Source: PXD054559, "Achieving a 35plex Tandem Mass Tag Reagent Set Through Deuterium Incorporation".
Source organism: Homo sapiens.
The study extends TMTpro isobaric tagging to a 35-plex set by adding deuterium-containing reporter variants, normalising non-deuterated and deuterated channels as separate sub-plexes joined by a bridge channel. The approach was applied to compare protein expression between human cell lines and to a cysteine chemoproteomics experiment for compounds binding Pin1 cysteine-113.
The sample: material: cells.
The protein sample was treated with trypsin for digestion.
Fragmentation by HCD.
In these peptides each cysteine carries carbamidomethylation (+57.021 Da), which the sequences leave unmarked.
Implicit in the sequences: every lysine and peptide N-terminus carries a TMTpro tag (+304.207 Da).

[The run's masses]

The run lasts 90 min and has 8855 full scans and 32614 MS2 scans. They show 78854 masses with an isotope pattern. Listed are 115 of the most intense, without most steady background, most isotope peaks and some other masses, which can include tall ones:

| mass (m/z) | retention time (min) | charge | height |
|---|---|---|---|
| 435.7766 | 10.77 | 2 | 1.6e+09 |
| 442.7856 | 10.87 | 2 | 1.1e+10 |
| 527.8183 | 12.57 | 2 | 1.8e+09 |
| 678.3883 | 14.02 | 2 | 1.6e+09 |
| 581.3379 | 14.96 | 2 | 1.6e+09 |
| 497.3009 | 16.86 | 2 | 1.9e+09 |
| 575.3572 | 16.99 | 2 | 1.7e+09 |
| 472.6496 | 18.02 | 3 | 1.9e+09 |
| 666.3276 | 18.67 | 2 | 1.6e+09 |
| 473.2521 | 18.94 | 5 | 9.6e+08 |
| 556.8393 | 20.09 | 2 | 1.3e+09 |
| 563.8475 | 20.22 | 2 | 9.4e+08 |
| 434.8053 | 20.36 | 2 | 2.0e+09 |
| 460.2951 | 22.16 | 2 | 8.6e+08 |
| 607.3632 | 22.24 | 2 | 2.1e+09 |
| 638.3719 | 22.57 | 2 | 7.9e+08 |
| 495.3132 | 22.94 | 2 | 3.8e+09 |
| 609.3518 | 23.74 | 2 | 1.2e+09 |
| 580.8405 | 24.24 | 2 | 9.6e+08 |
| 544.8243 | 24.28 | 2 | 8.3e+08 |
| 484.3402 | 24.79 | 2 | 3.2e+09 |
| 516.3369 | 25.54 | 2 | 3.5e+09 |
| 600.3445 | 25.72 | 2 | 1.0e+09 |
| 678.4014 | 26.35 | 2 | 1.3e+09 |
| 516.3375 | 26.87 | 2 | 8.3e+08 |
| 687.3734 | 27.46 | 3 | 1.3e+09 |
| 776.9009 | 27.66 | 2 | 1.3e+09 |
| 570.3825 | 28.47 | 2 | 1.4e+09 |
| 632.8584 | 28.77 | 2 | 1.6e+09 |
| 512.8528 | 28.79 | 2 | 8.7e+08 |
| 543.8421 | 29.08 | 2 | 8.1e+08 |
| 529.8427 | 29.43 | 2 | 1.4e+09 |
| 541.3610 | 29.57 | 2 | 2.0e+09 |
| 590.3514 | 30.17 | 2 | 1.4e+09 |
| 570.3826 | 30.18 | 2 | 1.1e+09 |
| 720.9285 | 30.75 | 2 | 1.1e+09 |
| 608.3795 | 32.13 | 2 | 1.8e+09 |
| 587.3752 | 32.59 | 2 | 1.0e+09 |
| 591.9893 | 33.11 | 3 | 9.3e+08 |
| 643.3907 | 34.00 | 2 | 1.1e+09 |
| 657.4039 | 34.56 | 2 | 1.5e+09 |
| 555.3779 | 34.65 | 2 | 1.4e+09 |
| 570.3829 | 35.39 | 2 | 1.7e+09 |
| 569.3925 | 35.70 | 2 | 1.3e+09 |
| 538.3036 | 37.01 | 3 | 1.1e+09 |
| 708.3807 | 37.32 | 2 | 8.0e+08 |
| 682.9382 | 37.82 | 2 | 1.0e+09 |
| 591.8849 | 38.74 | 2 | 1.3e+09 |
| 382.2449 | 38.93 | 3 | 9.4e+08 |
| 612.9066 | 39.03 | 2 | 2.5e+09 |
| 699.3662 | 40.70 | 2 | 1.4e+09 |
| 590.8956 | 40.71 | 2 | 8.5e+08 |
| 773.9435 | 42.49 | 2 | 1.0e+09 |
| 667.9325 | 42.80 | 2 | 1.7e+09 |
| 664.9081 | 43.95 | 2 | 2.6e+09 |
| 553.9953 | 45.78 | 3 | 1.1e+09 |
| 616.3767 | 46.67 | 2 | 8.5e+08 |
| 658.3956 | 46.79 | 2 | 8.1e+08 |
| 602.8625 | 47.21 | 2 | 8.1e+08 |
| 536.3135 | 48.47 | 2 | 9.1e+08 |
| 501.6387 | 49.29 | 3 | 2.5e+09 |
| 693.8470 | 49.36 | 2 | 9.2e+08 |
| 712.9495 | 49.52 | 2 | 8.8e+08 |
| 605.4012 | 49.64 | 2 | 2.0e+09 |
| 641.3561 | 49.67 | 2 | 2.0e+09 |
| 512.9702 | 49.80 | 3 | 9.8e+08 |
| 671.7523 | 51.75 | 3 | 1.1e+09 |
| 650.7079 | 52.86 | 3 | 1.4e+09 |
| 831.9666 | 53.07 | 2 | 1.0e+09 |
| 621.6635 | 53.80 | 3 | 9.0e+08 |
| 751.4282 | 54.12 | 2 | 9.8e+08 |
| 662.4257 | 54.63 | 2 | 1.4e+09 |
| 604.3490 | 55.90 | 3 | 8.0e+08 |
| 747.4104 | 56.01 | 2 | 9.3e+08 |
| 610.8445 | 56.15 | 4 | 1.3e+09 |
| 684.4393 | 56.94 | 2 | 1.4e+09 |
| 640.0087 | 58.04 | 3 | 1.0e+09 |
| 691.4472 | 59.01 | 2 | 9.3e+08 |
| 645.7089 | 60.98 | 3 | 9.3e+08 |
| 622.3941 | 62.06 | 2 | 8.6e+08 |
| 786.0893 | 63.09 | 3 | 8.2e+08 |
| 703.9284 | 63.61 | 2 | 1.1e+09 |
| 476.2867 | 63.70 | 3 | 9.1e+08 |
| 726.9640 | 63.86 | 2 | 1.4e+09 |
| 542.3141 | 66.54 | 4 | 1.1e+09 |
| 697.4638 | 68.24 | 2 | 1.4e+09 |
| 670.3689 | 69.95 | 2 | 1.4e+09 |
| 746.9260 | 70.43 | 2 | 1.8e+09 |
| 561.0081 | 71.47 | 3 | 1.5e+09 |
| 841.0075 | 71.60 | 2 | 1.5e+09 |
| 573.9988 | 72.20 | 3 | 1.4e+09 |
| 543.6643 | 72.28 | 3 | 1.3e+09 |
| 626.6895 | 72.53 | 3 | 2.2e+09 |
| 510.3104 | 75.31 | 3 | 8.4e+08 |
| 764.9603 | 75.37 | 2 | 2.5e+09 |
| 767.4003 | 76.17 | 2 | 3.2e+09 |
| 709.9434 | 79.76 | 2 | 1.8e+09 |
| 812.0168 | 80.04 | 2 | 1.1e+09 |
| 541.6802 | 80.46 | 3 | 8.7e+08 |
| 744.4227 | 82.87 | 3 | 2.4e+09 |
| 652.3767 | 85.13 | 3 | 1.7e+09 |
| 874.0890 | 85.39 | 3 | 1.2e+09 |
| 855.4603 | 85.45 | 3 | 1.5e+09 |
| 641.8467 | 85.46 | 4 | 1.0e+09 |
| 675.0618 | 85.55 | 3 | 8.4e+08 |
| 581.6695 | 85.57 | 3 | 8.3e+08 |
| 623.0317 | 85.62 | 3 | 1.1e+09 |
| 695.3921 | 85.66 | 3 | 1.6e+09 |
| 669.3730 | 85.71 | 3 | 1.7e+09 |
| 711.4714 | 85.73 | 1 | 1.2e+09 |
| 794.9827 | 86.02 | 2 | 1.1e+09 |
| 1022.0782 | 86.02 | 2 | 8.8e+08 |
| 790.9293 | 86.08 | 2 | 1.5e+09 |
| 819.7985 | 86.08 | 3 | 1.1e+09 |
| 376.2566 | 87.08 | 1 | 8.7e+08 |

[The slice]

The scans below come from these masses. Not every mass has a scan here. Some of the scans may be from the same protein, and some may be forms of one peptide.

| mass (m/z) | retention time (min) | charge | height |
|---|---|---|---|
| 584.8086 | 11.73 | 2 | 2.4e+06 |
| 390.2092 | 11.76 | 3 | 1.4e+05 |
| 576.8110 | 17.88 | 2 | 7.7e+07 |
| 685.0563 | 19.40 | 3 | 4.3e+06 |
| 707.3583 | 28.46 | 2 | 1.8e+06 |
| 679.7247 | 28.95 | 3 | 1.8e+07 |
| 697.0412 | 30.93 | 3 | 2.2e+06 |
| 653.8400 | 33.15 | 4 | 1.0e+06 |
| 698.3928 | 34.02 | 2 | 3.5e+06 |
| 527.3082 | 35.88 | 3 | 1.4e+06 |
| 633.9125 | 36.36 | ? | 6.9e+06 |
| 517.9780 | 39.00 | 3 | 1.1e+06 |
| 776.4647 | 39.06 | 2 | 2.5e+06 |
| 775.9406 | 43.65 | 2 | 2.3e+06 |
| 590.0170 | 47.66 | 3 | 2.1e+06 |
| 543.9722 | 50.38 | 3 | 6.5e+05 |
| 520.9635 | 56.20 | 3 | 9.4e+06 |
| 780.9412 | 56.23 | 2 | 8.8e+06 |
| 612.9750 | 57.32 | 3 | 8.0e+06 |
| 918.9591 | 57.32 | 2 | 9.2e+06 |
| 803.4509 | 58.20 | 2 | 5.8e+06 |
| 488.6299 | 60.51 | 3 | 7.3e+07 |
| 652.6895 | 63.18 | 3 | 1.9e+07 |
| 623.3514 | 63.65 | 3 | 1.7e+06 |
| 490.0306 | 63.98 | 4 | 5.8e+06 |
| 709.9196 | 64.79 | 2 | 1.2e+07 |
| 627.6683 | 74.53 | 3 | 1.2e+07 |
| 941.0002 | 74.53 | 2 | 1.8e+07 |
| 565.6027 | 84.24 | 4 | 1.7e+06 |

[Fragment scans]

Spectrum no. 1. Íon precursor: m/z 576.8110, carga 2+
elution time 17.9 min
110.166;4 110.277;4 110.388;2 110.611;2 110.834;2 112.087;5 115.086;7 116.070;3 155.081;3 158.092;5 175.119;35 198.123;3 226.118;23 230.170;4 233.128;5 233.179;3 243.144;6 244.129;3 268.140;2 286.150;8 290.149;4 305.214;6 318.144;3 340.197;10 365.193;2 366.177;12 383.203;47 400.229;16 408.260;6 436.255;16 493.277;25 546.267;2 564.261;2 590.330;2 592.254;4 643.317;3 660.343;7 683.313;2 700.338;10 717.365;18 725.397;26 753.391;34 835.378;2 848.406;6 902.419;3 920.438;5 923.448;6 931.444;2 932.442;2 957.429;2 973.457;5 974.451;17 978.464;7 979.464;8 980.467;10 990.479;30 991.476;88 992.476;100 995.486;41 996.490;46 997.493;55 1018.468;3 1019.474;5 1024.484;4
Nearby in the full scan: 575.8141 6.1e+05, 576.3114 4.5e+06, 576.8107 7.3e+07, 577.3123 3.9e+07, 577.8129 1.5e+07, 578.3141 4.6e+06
Matches:
#1 MGPYPQR, probable, 95%
Annotated peaks:
  112.087 immonium R-NH3
  158.092 y(1)-NH3
  175.119 y(1)
  286.150 y(2)-NH3
  305.214 whole tag
  318.144 GPY internal
  383.203 y(3)-NH3
  400.229 y(3)
  408.260 a(1)
  436.255 b(1)
  493.277 b(2)
  546.267 y(4)-NH3
  590.330 b(3)
  643.317 y(5)-NH3
  660.343 y(5)
  700.338 y(6)-NH3
  717.365 y(6)
  725.397 a(4)
  753.391 b(4)

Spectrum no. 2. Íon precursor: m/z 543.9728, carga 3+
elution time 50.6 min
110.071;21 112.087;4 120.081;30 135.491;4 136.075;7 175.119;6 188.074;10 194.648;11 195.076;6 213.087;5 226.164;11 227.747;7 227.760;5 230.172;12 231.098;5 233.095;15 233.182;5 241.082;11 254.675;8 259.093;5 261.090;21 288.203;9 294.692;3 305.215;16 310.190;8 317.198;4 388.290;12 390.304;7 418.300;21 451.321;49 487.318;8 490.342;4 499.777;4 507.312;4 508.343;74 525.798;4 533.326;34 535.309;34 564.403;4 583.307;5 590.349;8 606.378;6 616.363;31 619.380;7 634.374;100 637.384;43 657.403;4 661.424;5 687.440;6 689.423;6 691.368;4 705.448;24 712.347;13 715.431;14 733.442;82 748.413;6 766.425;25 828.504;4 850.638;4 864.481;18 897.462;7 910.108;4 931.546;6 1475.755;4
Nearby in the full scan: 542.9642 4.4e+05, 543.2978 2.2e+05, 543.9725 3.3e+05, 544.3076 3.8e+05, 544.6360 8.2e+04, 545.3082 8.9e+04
Matches:
#1 IDTVMEEGK, confident, 99%
Annotated peaks:
  226.164 y(1)(2+)
  231.098 EE-CO internal
  233.095 ME-CO internal
  241.082 EE-H2O internal
  254.675 y(2)(2+)
  259.093 EE internal
  261.090 ME internal
  305.215 whole tag
  310.190 y(3)-H2O(2+)
  390.304 a(1)
  418.300 b(1)
  451.321 y(1)
  508.343 y(2)
  533.326 b(2)
  606.378 a(3)
  616.363 b(3)-H2O
  619.380 y(3)-H2O
  634.374 b(3)
  637.384 y(3)
  705.448 a(4)
  715.431 b(4)-H2O
  733.442 b(4)
  748.413 y(4)-H2O
  766.425 y(4)
  864.481 b(5)
  897.462 y(5)

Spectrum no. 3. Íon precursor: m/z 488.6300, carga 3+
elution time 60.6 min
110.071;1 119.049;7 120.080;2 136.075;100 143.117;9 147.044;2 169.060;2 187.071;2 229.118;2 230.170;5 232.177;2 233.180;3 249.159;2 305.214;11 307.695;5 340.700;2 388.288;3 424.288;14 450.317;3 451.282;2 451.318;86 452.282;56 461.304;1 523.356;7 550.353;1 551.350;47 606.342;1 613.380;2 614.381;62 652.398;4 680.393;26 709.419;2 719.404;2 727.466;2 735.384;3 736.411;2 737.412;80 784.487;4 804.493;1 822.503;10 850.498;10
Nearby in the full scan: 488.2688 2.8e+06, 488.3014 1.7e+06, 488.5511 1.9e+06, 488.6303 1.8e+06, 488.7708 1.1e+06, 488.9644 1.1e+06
Matches:
#1 FVEGLYK, possible, 50%
#2 FVEGIYK, possible, 50%
Annotated peaks, taking the likeliest candidate:
  120.080 immonium F
  136.075 immonium Y
  169.060 EG-H2O internal
  187.071 EG internal
  229.118 VE internal
  305.214 whole tag
  307.695 y(2)(2+)
  424.288 a(1)
  451.318 y(1)
  452.282 b(1)
  523.356 a(2)
  551.350 b(2)
  614.381 y(2)
  652.398 a(3)
  680.393 b(3)
  709.419 a(4)
  719.404 b(4)-H2O
  727.466 y(3)
  737.412 b(4)
  784.487 y(4)
  822.503 a(5)
  850.498 b(5)

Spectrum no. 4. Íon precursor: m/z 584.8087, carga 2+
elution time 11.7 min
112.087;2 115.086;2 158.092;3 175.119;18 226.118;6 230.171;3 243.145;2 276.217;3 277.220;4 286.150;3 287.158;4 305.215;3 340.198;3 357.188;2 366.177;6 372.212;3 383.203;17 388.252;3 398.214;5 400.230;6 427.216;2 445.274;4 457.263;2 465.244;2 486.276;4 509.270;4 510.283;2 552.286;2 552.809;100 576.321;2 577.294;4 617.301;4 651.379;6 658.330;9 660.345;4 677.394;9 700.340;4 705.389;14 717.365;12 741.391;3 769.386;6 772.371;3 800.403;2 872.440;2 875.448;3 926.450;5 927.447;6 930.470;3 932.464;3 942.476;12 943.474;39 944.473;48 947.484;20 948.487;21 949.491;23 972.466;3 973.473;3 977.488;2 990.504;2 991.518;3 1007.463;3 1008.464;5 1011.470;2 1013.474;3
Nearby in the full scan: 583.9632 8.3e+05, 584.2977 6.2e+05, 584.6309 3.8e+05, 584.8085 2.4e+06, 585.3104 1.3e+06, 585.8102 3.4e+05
Compared with scan 1, this peptide measures about 16.00 Da heavier. Recurring here: scan 1's y(1), y(3), y(5) and y(6). Shifted by that mass: scan 1's b(2) to 509.270, b(4) to 769.386.
Matches:
#1 M(+15.99)GPYPQR, probable, 95%
Annotated peaks:
  112.087 immonium R-NH3
  158.092 y(1)-NH3
  175.119 y(1)
  286.150 y(2)-NH3
  305.215 whole tag
  383.203 y(3)-NH3
  400.230 y(3)
  445.274 b(2)-CH4SO
  509.270 b(2)
  552.809 p-CH4SO(2+)
  660.345 y(5)
  700.340 y(6)-NH3
  705.389 b(4)-CH4SO
  717.365 y(6)
  741.391 a(4)
  769.386 b(4)

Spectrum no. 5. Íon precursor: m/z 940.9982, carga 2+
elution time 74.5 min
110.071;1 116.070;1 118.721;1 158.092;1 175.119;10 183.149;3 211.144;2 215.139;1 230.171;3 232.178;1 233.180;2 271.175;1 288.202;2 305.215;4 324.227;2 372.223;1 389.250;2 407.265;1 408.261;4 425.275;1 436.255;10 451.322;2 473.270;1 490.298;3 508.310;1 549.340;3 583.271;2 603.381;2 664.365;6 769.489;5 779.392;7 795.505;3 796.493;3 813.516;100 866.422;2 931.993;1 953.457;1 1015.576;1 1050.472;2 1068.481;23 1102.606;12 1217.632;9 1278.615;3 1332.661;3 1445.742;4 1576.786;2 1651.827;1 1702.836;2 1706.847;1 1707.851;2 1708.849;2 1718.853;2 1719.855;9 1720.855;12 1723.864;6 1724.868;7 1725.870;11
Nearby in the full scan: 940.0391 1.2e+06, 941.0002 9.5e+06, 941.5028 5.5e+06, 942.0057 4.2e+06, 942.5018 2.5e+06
Matches:
#1 MLDDSSDPILTTIR, confident, 99%
Annotated peaks:
  158.092 y(1)-NH3
  175.119 y(1)
  183.149 PI-CO internal
  211.144 PI internal
  215.139 LT internal
  271.175 y(2)-NH3
  288.202 y(2)
  305.215 whole tag
  324.227 PIL internal
  372.223 y(3)-NH3
  389.250 y(3)
  407.265 y(7)(2+)
  408.261 a(1)
  425.275 PILT internal
  436.255 b(1)
  473.270 y(4)-NH3
  490.298 y(4)
  549.340 b(2)
  603.381 y(5)
  664.365 b(3)
  779.392 b(4)
  795.505 y(7)-H2O
  796.493 y(7)-NH3
  813.516 y(7)
  866.422 b(5)
  931.993 p-H2O(2+)
  953.457 b(6)
  1015.576 y(9)
  1050.472 b(7)-H2O
  1068.481 b(7)
  1102.606 y(10)
  1217.632 y(11)
  1278.615 b(9)
  1332.661 y(12)
  1445.742 y(13)

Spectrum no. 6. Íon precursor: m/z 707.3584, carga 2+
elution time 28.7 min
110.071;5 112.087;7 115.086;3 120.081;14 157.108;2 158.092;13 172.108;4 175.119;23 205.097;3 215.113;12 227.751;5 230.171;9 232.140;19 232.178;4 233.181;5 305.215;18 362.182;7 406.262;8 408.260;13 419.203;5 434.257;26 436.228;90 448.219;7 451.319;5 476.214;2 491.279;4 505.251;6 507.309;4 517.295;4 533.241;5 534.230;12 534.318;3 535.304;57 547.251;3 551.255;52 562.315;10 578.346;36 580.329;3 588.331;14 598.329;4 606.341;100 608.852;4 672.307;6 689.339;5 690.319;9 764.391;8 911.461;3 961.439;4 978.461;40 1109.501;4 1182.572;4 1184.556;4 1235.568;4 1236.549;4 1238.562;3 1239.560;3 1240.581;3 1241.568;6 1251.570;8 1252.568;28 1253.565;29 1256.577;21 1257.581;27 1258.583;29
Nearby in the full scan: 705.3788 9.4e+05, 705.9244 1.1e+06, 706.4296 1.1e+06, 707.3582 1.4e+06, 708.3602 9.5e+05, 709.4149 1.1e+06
Matches:
#1 MPSSGFAAEGR, confident, 99%
Annotated peaks:
  112.087 immonium R-NH3
  120.081 immonium F
  157.108 y(1)-H2O
  158.092 y(1)-NH3
  175.119 y(1)
  215.113 y(2)-NH3
  232.140 y(2)
  305.215 whole tag
  408.260 a(1)
  689.339 y(7)-H2O
  690.319 y(7)-NH3
  764.391 b(5)
  911.461 b(6)
  961.439 y(10)-NH3
  978.461 y(10)
  1182.572 b(9)

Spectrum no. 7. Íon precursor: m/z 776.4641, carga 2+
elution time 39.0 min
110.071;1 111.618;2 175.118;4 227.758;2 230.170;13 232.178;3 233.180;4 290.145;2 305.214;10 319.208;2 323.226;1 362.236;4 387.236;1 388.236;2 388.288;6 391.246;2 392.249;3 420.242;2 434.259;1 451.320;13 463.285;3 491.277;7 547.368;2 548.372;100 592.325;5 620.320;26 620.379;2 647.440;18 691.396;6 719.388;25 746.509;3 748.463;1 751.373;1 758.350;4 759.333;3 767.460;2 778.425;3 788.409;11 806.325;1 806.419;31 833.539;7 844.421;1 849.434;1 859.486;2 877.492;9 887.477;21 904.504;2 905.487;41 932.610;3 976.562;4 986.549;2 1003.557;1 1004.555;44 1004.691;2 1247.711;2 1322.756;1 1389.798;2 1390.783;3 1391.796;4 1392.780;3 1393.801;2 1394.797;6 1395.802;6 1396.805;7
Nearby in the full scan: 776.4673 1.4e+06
Matches:
#1 GEEVSVVPK, confident, 99%
Annotated peaks:
  305.214 whole tag
  362.236 b(1)
  451.320 y(1)
  463.285 a(2)
  491.277 b(2)
  548.372 y(2)
  592.325 a(3)
  620.320 b(3)
  647.440 y(3)
  691.396 a(4)
  719.388 b(4)
  746.509 y(4)
  767.460 p-H2O(2+)
  778.425 a(5)
  788.409 b(5)-H2O
  806.419 b(5)
  833.539 y(5)
  877.492 a(6)
  887.477 b(6)-H2O
  905.487 b(6)
  932.610 y(6)
  976.562 a(7)
  986.549 b(7)-H2O
  1004.555 b(7)

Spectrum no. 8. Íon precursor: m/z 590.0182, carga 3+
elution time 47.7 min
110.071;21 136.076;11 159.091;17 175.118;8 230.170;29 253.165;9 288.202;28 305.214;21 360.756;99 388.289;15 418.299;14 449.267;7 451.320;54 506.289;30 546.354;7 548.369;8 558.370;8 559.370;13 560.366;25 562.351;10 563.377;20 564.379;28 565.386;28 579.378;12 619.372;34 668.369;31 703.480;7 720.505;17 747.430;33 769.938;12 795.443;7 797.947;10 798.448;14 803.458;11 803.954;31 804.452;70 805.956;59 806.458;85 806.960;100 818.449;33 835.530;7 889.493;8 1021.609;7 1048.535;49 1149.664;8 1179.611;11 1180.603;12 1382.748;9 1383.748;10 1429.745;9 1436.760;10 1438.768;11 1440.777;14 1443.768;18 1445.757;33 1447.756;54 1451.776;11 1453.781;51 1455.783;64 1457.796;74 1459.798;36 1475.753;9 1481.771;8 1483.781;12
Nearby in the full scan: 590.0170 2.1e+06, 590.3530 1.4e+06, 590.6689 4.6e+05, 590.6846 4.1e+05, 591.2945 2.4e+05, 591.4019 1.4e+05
Matches:
#1 GSGIQWDLRK, confident, 99%
Annotated peaks:
  159.091 immonium W
  305.214 whole tag
  360.756 y(3)(2+)
  449.267 b(2)
  451.320 y(1)
  506.289 b(3)
  619.372 b(4)
  703.480 y(3)-NH3
  720.505 y(3)
  747.430 b(5)
  835.530 y(4)
  1021.609 y(5)
  1048.535 b(7)
  1149.664 y(6)

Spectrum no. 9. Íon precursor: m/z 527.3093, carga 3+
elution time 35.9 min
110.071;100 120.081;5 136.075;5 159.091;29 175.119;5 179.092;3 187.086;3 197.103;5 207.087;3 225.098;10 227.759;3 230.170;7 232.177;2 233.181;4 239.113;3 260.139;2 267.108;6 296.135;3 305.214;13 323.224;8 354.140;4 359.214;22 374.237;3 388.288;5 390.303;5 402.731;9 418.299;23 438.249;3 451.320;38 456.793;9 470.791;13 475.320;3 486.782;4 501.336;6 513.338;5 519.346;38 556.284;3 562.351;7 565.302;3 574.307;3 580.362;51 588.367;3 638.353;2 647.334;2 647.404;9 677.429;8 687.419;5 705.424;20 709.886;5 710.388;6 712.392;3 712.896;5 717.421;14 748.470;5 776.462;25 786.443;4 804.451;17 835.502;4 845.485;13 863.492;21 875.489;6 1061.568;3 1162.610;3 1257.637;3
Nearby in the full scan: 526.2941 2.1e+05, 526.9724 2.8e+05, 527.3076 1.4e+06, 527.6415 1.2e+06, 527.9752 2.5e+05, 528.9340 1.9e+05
Matches:
#1 LTWASHEK, confident, 99%
Annotated peaks:
  110.071 immonium H
  159.091 immonium W
  197.103 SH-CO internal
  207.087 SH-H2O internal
  225.098 SH internal
  239.113 HE-CO internal
  267.108 HE internal
  296.135 ASH internal
  305.214 whole tag
  354.140 SHE internal
  359.214 y(3)(2+)
  390.303 a(1)
  402.731 y(4)(2+)
  418.299 b(1)
  438.249 y(5)(2+)
  451.320 y(1)
  501.336 b(2)-H2O
  519.346 b(2)
  562.351 y(2)-H2O
  565.302 b(7)(2+)
  580.362 y(2)
  677.429 a(3)
  687.419 b(3)-H2O
  705.424 b(3)
  717.421 y(3)
  748.470 a(4)
  776.462 b(4)
  786.443 y(4)-H2O
  804.451 y(4)
  835.502 a(5)
  845.485 b(5)-H2O
  863.492 b(5)
  875.489 y(5)
  1061.568 y(6)
  1162.610 y(7)

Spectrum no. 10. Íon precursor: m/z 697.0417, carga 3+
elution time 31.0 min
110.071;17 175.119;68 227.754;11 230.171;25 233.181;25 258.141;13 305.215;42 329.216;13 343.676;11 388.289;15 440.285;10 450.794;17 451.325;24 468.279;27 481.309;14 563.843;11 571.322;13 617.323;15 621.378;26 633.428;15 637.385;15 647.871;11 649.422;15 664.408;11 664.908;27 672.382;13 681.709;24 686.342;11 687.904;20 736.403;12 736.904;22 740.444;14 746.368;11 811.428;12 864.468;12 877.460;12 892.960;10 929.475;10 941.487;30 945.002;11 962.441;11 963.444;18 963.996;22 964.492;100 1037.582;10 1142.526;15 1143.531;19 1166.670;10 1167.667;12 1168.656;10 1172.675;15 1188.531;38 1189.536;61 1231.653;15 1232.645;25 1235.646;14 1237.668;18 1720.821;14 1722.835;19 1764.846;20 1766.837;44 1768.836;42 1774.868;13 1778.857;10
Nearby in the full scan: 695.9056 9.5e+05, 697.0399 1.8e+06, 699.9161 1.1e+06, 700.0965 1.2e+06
Matches: none found

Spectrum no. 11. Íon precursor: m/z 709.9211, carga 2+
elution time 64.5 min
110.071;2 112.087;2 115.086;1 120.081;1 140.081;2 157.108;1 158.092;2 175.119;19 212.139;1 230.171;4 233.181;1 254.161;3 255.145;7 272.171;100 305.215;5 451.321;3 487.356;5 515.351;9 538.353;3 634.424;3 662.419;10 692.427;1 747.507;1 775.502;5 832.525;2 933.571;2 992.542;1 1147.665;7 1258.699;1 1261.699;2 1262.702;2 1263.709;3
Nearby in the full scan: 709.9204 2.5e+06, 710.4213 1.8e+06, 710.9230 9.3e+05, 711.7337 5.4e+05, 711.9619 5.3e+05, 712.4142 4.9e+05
Matches:
#1 PIFLGTVDPR, confident, 99%
Annotated peaks:
  112.087 immonium R-NH3
  120.081 immonium F
  157.108 y(1)-H2O
  158.092 y(1)-NH3
  175.119 y(1)
  254.161 y(2)-H2O
  255.145 y(2)-NH3
  272.171 y(2)
  305.215 whole tag
  487.356 a(2)
  515.351 b(2)
  634.424 a(3)
  662.419 b(3)
  747.507 a(4)
  775.502 b(4)
  832.525 b(5)
  933.571 b(6)
  1147.665 b(8)

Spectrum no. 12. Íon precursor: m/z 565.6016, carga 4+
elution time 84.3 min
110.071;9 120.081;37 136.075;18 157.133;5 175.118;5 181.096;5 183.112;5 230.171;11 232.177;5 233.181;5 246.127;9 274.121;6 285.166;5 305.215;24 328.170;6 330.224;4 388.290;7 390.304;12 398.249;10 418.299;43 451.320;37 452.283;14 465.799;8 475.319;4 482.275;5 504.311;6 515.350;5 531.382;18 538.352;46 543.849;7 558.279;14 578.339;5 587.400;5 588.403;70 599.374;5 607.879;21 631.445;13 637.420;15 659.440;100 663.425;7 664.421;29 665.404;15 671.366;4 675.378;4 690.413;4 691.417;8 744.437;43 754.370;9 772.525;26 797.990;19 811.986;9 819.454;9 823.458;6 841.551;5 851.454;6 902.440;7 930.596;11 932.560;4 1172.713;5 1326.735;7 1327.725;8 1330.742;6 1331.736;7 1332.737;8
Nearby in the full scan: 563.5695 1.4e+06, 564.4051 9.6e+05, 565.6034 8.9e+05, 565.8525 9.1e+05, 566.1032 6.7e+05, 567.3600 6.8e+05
Matches:
#1 LLGALCLQRPPVVSK, confident, 99%
Annotated peaks:
  246.127 LC-CO internal
  274.121 LC internal
  285.166 QR internal
  305.215 whole tag
  390.304 a(1)
  398.249 LQR internal
  418.299 b(1)
  451.320 y(1)
  465.799 y(6)(2+)
  531.382 b(2)
  538.352 y(2)
  543.849 y(7)(2+)
  558.279 CLQR internal
  588.403 b(3)
  607.879 y(8)(2+)
  631.445 a(4)
  637.420 y(3)
  659.440 b(4)
  664.421 y(9)(2+)
  665.404 b(9)(2+)
  744.437 y(10)(2+)
  772.525 b(5)
  811.986 b(12)(2+)
  930.596 y(6)
  932.560 b(6)

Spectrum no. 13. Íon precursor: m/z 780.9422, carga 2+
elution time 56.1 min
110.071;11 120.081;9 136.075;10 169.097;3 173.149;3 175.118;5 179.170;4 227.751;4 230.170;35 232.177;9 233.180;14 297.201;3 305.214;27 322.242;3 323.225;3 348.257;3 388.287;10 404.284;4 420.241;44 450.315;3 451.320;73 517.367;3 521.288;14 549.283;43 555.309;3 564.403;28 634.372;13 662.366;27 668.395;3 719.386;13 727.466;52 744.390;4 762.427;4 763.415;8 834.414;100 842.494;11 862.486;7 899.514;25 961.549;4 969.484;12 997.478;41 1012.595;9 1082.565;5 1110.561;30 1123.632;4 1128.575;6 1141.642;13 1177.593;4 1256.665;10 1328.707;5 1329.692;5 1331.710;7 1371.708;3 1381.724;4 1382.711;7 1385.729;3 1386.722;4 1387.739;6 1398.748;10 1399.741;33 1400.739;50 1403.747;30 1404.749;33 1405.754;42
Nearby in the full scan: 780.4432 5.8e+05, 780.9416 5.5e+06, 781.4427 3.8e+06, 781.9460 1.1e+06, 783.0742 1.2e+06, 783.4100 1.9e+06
Matches:
#1 DELGDYLK, confident, 99%
Annotated peaks:
  136.075 immonium Y
  305.214 whole tag
  420.241 b(1)
  451.320 y(1)
  521.288 a(2)
  549.283 b(2)
  564.403 y(2)
  634.372 a(3)
  662.366 b(3)
  719.386 b(4)
  727.466 y(3)
  834.414 b(5)
  842.494 y(4)
  899.514 y(5)
  969.484 a(6)
  997.478 b(6)
  1012.595 y(6)
  1082.565 a(7)
  1110.561 b(7)
  1123.632 y(7)-H2O
  1141.642 y(7)

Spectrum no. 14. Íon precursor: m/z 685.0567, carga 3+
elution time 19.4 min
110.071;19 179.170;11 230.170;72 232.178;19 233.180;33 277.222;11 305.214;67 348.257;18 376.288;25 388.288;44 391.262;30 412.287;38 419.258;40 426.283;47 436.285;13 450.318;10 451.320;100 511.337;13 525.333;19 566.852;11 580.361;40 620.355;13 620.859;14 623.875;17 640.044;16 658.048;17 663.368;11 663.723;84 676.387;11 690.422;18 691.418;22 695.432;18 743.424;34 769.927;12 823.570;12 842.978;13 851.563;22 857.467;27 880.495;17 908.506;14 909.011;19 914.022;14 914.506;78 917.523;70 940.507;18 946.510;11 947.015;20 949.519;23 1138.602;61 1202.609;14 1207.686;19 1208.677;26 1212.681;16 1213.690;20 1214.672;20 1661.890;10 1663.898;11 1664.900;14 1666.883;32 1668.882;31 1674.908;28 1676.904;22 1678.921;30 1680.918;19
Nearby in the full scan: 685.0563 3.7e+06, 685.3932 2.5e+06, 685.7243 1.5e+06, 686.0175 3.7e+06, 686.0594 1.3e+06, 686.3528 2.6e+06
Matches:
#1 NKPTM(+15.99)NYEK, confident, 99%
Annotated peaks:
  305.214 whole tag
  391.262 a(1)
  419.258 b(1)
  426.283 b(2)(2+)
  451.320 y(1)
  525.333 b(4)(2+)
  580.361 y(2)
  663.723 p-CH4SO(3+)
  743.424 y(3)
  823.570 a(2)
  851.563 b(2)
  857.467 y(4)
  940.507 y(5)-CH4SO
  1138.602 y(7)-CH4SO
  1202.609 y(7)

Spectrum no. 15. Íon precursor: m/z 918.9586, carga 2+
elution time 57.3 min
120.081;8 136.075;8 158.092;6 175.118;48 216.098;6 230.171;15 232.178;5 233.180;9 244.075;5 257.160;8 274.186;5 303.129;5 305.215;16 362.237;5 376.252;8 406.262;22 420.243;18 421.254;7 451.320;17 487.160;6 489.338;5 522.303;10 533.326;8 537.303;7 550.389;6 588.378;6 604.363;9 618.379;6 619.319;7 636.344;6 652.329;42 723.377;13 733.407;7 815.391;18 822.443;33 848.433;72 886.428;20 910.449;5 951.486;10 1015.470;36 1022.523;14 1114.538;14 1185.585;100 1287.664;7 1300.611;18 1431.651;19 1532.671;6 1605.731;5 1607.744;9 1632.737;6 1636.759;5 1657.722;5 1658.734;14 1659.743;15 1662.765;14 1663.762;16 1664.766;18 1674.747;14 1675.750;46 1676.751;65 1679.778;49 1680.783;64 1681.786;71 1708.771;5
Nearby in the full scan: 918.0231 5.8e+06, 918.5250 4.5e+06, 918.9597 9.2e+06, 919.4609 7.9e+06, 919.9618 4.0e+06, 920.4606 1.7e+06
Matches:
#1 TMDYAEVSNTFVR, confident, 99%
Annotated peaks:
  120.081 immonium F
  136.075 immonium Y
  158.092 y(1)-NH3
  175.118 y(1)
  216.098 NT internal
  257.160 y(2)-NH3
  274.186 y(2)
  303.129 SNT internal
  305.215 whole tag
  406.262 b(1)
  421.254 y(3)
  522.303 y(4)
  537.303 b(2)
  619.319 y(5)-NH3
  636.344 y(5)
  652.329 b(3)
  723.377 y(6)
  815.391 b(4)
  822.443 y(7)
  886.428 b(5)
  910.449 p-NH3(2+)
  951.486 y(8)
  1015.470 b(6)
  1022.523 y(9)
  1114.538 b(7)
  1185.585 y(10)
  1300.611 y(11)
  1431.651 y(12)

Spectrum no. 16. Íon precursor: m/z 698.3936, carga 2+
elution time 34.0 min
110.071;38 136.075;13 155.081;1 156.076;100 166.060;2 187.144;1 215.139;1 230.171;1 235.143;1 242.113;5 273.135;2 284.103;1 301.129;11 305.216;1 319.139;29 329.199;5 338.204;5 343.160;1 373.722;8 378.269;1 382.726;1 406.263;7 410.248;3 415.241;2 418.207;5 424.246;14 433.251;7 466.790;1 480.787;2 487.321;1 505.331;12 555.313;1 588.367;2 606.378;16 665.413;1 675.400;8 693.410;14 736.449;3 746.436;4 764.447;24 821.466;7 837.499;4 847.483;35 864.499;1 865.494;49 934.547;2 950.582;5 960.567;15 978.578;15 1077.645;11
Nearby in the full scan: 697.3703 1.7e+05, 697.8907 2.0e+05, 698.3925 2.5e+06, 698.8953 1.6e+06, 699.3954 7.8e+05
Matches: none found

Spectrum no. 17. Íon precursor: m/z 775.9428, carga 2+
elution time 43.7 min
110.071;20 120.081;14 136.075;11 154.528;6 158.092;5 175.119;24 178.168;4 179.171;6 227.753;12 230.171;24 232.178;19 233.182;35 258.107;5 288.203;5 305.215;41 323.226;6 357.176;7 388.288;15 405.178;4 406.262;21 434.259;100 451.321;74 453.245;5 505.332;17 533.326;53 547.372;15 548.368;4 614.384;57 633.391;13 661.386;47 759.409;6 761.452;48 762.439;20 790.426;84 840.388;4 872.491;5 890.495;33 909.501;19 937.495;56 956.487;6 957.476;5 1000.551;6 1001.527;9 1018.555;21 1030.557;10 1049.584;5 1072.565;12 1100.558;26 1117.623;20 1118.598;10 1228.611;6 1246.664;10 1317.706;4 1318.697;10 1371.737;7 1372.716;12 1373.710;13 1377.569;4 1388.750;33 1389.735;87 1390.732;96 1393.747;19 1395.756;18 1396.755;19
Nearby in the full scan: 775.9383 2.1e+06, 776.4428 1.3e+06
Matches:
#1 EVQEFYK, confident, 99%
Annotated peaks:
  120.081 immonium F
  136.075 immonium Y
  258.107 QE internal
  305.215 whole tag
  357.176 VQE internal
  405.178 QEF internal
  406.262 a(1)
  434.259 b(1)
  451.321 y(1)
  505.332 a(2)
  533.326 b(2)
  614.384 y(2)
  633.391 a(3)
  661.386 b(3)
  761.452 y(3)
  790.426 b(4)
  872.491 y(4)-H2O
  890.495 y(4)
  909.501 a(5)
  937.495 b(5)
  1000.551 y(5)-H2O
  1001.527 y(5)-NH3
  1018.555 y(5)
  1072.565 a(6)
  1100.558 b(6)
  1117.623 y(6)

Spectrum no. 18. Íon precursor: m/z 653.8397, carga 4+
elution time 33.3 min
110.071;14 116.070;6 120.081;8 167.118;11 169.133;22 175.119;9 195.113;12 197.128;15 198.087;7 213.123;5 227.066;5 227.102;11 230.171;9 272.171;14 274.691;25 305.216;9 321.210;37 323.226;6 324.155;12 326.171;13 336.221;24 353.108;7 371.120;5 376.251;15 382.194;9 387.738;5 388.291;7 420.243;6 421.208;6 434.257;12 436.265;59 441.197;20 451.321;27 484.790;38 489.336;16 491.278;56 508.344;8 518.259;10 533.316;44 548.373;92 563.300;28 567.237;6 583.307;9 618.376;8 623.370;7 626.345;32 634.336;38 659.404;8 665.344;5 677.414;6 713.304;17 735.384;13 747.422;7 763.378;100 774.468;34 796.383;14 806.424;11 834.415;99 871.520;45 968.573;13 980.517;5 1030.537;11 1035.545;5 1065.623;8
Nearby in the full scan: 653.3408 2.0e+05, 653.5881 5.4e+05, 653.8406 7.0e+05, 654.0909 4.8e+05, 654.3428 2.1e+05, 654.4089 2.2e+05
Matches:
#1 EEAEAPVEDGSQPPPPEPK with an M+1 precursor, confident, 98%
Annotated peaks:
  167.118 PP-CO internal
  169.133 PV-CO internal
  195.113 PP internal
  197.128 PV internal
  227.102 PE internal
  274.691 y(2)(2+)
  305.216 whole tag
  324.155 PPE internal
  326.171 PVE internal
  387.738 y(4)(2+)
  421.208 PPPE internal
  434.257 b(1)
  436.265 y(5)(2+)
  441.197 PVED internal
  451.321 y(1)
  484.790 y(6)(2+)
  518.259 PPPPE internal
  533.316 y(7)(2+)
  548.373 y(2)
  563.300 b(2)
  634.336 b(3)
  659.404 y(3)-H2O
  677.414 y(3)
  735.384 a(4)
  763.378 b(4)
  774.468 y(4)
  806.424 a(5)
  834.415 b(5)
  871.520 y(5)
  968.573 y(6)
  1030.537 b(7)
  1065.623 y(7)

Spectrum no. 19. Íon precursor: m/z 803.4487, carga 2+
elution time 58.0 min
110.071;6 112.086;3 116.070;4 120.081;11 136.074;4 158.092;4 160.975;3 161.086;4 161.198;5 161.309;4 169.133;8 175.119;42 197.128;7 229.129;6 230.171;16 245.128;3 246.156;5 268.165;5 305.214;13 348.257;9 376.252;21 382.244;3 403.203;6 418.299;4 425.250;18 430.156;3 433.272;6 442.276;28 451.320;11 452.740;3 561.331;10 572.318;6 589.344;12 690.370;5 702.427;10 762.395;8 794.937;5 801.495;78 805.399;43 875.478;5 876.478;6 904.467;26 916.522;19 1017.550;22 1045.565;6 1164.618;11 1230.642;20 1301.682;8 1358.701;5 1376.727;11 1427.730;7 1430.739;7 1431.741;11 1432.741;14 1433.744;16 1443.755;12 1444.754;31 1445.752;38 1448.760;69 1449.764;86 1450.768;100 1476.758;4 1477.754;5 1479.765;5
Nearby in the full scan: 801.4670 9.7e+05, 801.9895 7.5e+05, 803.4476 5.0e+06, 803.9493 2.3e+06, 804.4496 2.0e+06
Matches:
#1 AGQEDVLFPVAR, confident, 99%
Annotated peaks:
  112.086 immonium R-NH3
  120.081 immonium F
  158.092 y(1)-NH3
  169.133 PV-CO internal
  175.119 y(1)
  197.128 PV internal
  229.129 y(2)-NH3
  245.128 FP internal
  246.156 y(2)
  268.165 PVA internal
  305.214 whole tag
  348.257 a(1)
  376.252 b(1)
  425.250 y(4)-NH3
  430.156 GQED internal
  433.272 b(2)
  442.276 y(4)
  561.331 b(3)
  572.318 y(5)-NH3
  589.344 y(5)
  690.370 b(4)
  702.427 y(6)
  794.937 p-NH3(2+)
  801.495 y(7)
  805.399 b(5)
  876.478 a(6)
  904.467 b(6)
  916.522 y(8)
  1017.550 b(7)
  1045.565 y(9)
  1164.618 b(8)
  1230.642 y(11)

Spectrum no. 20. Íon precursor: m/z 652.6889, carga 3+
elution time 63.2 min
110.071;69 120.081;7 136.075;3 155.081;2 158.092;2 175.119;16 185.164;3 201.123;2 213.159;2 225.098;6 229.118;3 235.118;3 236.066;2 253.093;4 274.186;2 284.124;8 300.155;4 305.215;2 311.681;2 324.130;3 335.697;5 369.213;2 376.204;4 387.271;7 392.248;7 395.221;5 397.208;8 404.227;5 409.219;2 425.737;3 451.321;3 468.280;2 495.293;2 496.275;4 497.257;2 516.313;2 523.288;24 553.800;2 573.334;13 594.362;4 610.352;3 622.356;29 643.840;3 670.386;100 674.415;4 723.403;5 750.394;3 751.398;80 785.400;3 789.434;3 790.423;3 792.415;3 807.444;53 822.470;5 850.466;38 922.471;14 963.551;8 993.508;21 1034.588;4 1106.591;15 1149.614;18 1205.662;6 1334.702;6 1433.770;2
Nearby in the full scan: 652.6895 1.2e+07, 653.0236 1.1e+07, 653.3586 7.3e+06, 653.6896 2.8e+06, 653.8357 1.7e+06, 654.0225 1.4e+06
Matches:
#1 SMVEVLADHPGELVR, confident, 99%
Annotated peaks:
  110.071 immonium H
  155.081 PG internal
  158.092 y(1)-NH3
  175.119 y(1)
  185.164 VL-CO internal
  201.123 VE-CO internal
  213.159 VL internal
  225.098 DH-CO internal
  229.118 VE internal
  235.118 HP internal
  253.093 DH internal
  274.186 y(2)
  284.124 PGE internal
  300.155 LAD internal
  305.215 whole tag
  324.130 ADH internal
  335.697 y(6)(2+)
  387.271 y(3)
  392.248 b(1)
  395.221 y(7)-H2O(2+)
  397.208 PGEL internal
  404.227 y(7)(2+)
  495.293 a(2)
  496.275 PGELV internal
  497.257 y(9)(2+)
  516.313 y(4)
  523.288 b(2)
  553.800 y(10)(2+)
  573.334 y(5)
  594.362 a(3)
  622.356 b(3)
  643.840 b(9)(2+)
  670.386 y(6)
  723.403 a(4)
  751.398 b(4)
  785.400 b(12)(2+)
  789.434 y(7)-H2O
  790.423 y(7)-NH3
  807.444 y(7)
  822.470 a(5)
  850.466 b(5)
  922.471 y(8)
  963.551 b(6)
  993.508 y(9)
  1034.588 b(7)
  1106.591 y(10)
  1149.614 b(8)
  1205.662 y(11)
  1334.702 y(12)
  1433.770 y(13)

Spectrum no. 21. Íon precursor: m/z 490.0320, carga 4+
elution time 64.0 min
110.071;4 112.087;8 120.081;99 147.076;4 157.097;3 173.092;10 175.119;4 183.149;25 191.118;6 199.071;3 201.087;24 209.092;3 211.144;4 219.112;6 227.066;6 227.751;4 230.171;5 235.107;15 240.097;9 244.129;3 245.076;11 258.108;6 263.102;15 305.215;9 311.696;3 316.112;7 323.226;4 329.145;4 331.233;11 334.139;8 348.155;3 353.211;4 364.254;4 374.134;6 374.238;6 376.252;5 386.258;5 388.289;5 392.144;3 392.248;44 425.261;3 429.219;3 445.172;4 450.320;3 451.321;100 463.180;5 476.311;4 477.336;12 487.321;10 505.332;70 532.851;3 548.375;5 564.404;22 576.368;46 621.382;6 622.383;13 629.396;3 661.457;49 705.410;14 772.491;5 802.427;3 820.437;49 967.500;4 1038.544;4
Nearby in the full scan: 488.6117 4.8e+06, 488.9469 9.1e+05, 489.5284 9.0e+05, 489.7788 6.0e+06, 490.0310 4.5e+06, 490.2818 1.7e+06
Matches:
#1 SLAEDFAEQPIK with an M+1 precursor, confident, 99%
Annotated peaks:
  120.081 immonium F
  173.092 AE-CO internal
  183.149 PI-CO internal
  191.118 FA-CO internal
  201.087 AE internal
  211.144 PI internal
  219.112 FA internal
  227.066 ED-H2O internal
  235.107 DF-CO internal
  240.097 EQ-H2O internal
  245.076 ED internal
  258.108 EQ internal
  263.102 DF internal
  305.215 whole tag
  316.112 AED internal
  329.145 AEQ internal
  331.233 y(3)(2+)
  334.139 DFA internal
  348.155 FAE internal
  364.254 a(1)
  374.134 EDF-H2O internal
  392.144 EDF internal
  392.248 b(1)
  451.321 y(1)
  463.180 AEDF internal
  477.336 a(2)
  487.321 b(2)-H2O
  505.332 b(2)
  548.375 a(3)
  564.404 y(2)
  576.368 b(3)
  661.457 y(3)
  705.410 b(4)
  772.491 y(4)-NH3
  802.427 b(5)-H2O
  820.437 b(5)
  967.500 b(6)
  1038.544 b(7)

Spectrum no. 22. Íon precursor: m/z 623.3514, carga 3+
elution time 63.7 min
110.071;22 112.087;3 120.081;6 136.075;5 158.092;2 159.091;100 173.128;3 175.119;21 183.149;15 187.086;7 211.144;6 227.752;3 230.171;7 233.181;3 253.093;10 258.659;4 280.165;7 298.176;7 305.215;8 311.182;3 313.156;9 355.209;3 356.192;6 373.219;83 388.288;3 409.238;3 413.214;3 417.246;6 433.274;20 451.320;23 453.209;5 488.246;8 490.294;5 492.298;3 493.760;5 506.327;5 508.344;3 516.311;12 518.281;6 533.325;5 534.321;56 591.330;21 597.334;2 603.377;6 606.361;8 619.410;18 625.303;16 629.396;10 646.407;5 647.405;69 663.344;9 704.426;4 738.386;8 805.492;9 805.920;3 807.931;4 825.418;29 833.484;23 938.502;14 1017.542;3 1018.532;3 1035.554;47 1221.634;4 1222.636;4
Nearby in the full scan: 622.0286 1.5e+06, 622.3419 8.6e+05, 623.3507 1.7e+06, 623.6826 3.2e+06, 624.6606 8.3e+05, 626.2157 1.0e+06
Matches:
#1 QTLWPLSIHDPTR, confident, 99%
Annotated peaks:
  110.071 immonium H
  112.087 immonium R-NH3
  158.092 y(1)-NH3
  159.091 immonium W
  175.119 y(1)
  183.149 PL-CO internal
  211.144 PL internal
  253.093 HD internal
  280.165 PLS-H2O internal
  298.176 PLS internal
  305.215 whole tag
  313.156 y(5)(2+)
  355.209 y(3)-H2O
  356.192 y(3)-NH3
  373.219 y(3)
  413.214 y(7)(2+)
  433.274 b(1)
  453.209 SIHD internal
  488.246 y(4)
  506.327 a(2)
  516.311 b(2)-H2O
  518.281 y(9)(2+)
  534.321 b(2)
  619.410 a(3)
  625.303 y(5)
  629.396 b(3)-H2O
  647.405 b(3)
  663.344 PLSIHD internal
  738.386 y(6)
  805.492 a(4)
  825.418 y(7)
  833.484 b(4)
  938.502 y(8)
  1017.542 y(9)-H2O
  1018.532 y(9)-NH3
  1035.554 y(9)
  1221.634 y(10)
  1222.636 y(10) M+1

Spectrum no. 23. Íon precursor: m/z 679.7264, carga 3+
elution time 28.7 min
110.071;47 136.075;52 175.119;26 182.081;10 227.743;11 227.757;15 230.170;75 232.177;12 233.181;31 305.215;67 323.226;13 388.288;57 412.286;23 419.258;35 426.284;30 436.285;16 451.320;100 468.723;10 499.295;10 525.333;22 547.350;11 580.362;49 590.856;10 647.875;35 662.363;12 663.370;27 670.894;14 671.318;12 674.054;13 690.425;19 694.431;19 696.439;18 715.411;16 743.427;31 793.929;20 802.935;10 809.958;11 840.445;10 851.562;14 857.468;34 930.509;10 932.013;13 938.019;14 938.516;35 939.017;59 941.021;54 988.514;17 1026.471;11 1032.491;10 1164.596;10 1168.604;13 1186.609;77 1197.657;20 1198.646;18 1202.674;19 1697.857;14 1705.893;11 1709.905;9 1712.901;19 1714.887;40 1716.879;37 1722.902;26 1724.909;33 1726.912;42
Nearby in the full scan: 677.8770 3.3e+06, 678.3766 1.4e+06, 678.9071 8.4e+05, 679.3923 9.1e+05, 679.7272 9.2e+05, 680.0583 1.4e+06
Against scan 14, the neutral mass is about 15.99 Da lighter. Recurring here: that scan's b(1), b(2), b(2)(2+), b(4)(2+), y(1), y(2), y(3) and y(4). Moved by the same mass: that scan's y(7) to 1186.609.
Matches:
#1 NKPTMNYEK, confident, 99%
Annotated peaks:
  136.075 immonium Y
  305.215 whole tag
  419.258 b(1)
  426.284 b(2)(2+)
  451.320 y(1)
  525.333 b(4)(2+)
  580.362 y(2)
  590.856 b(5)(2+)
  647.875 b(6)(2+)
  674.054 p-NH3(3+)
  743.427 y(3)
  793.929 b(8)(2+)
  809.958 y(8)(2+)
  840.445 y(4)-NH3
  851.562 b(2)
  857.468 y(4)
  988.514 y(5)
  1168.604 y(7)-H2O
  1186.609 y(7)

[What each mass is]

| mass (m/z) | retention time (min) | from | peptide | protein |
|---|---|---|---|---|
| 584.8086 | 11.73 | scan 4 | M(+15.99)GPYPQR | HYOU1 |
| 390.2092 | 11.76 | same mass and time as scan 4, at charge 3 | M(+15.99)GPYPQR | HYOU1 |
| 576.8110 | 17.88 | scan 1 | MGPYPQR | HYOU1 |
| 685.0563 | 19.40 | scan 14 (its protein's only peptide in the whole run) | NKPTM(+15.99)NYEK | GABPA (rests on one peptide) |
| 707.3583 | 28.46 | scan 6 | MPSSGFAAEGR | ABRAXAS2 |
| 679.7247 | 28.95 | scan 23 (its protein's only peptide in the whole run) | NKPTMNYEK | GABPA (rests on one peptide) |
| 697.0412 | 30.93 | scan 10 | unknown | - |
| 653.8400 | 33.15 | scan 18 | EEAEAPVEDGSQPPPPEPK with an M+1 precursor | HYOU1 |
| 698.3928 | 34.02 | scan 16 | unknown | - |
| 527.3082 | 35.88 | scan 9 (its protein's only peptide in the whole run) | LTWASHEK | S100A9 (rests on one peptide) |
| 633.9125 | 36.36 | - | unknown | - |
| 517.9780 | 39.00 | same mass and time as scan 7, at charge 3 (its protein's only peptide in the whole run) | GEEVSVVPK | ZFYVE1 (rests on one peptide) |
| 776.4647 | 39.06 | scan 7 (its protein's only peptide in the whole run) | GEEVSVVPK | ZFYVE1 (rests on one peptide) |
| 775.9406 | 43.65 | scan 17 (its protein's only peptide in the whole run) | EVQEFYK | CD9 (rests on one peptide) |
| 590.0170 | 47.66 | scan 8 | GSGIQWDLRK | NDUFS2 |
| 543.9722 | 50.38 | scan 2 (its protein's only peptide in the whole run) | IDTVMEEGK | TRPM7 (rests on one peptide) |
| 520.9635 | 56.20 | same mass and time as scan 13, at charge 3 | DELGDYLK | MRPL46 |
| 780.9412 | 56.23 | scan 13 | DELGDYLK | MRPL46 |
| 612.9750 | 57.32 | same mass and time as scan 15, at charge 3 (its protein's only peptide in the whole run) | TMDYAEVSNTFVR | POLR3C (rests on one peptide) |
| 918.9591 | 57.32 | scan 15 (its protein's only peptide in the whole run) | TMDYAEVSNTFVR | POLR3C (rests on one peptide) |
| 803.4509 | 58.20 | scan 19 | AGQEDVLFPVAR | AARS2 |
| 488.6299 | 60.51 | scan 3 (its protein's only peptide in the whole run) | FVEGLYK (I or L uncertain) | TTR (rests on one peptide) |
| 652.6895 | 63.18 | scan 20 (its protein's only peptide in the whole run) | SMVEVLADHPGELVR | RUNX1 (rests on one peptide) |
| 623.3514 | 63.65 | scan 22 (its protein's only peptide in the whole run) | QTLWPLSIHDPTR | TPRG1L (rests on one peptide) |
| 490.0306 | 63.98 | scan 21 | SLAEDFAEQPIK with an M+1 precursor | HYOU1 |
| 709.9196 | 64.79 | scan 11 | PIFLGTVDPR | AARS2 |
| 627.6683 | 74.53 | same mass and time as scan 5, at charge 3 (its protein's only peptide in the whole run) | MLDDSSDPILTTIR | GYS1 (rests on one peptide) |
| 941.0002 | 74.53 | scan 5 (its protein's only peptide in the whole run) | MLDDSSDPILTTIR | GYS1 (rests on one peptide) |
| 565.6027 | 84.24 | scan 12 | LLGALCLQRPPVVSK | MRPL46 |

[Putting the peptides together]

- Scans 1, 4, 18 and 21: 3 peptides of Hypoxia up-regulated protein 1 (HYOU1, Q9Y4L1). These scans cover residues 159-170, 473-479 and 624-642 of its 999 residues.
- Scans 11 and 19: 2 peptides of Alanine--tRNA ligase, mitochondrial (AARS2, Q5JTZ9). These scans cover residues 84-93 and 581-592 of its 985 residues.
- Scans 12 and 13: 2 peptides of Large ribosomal subunit protein mL46 (MRPL46, Q9H2W6). These scans cover residues 47-61 and 258-265 of its 279 residues.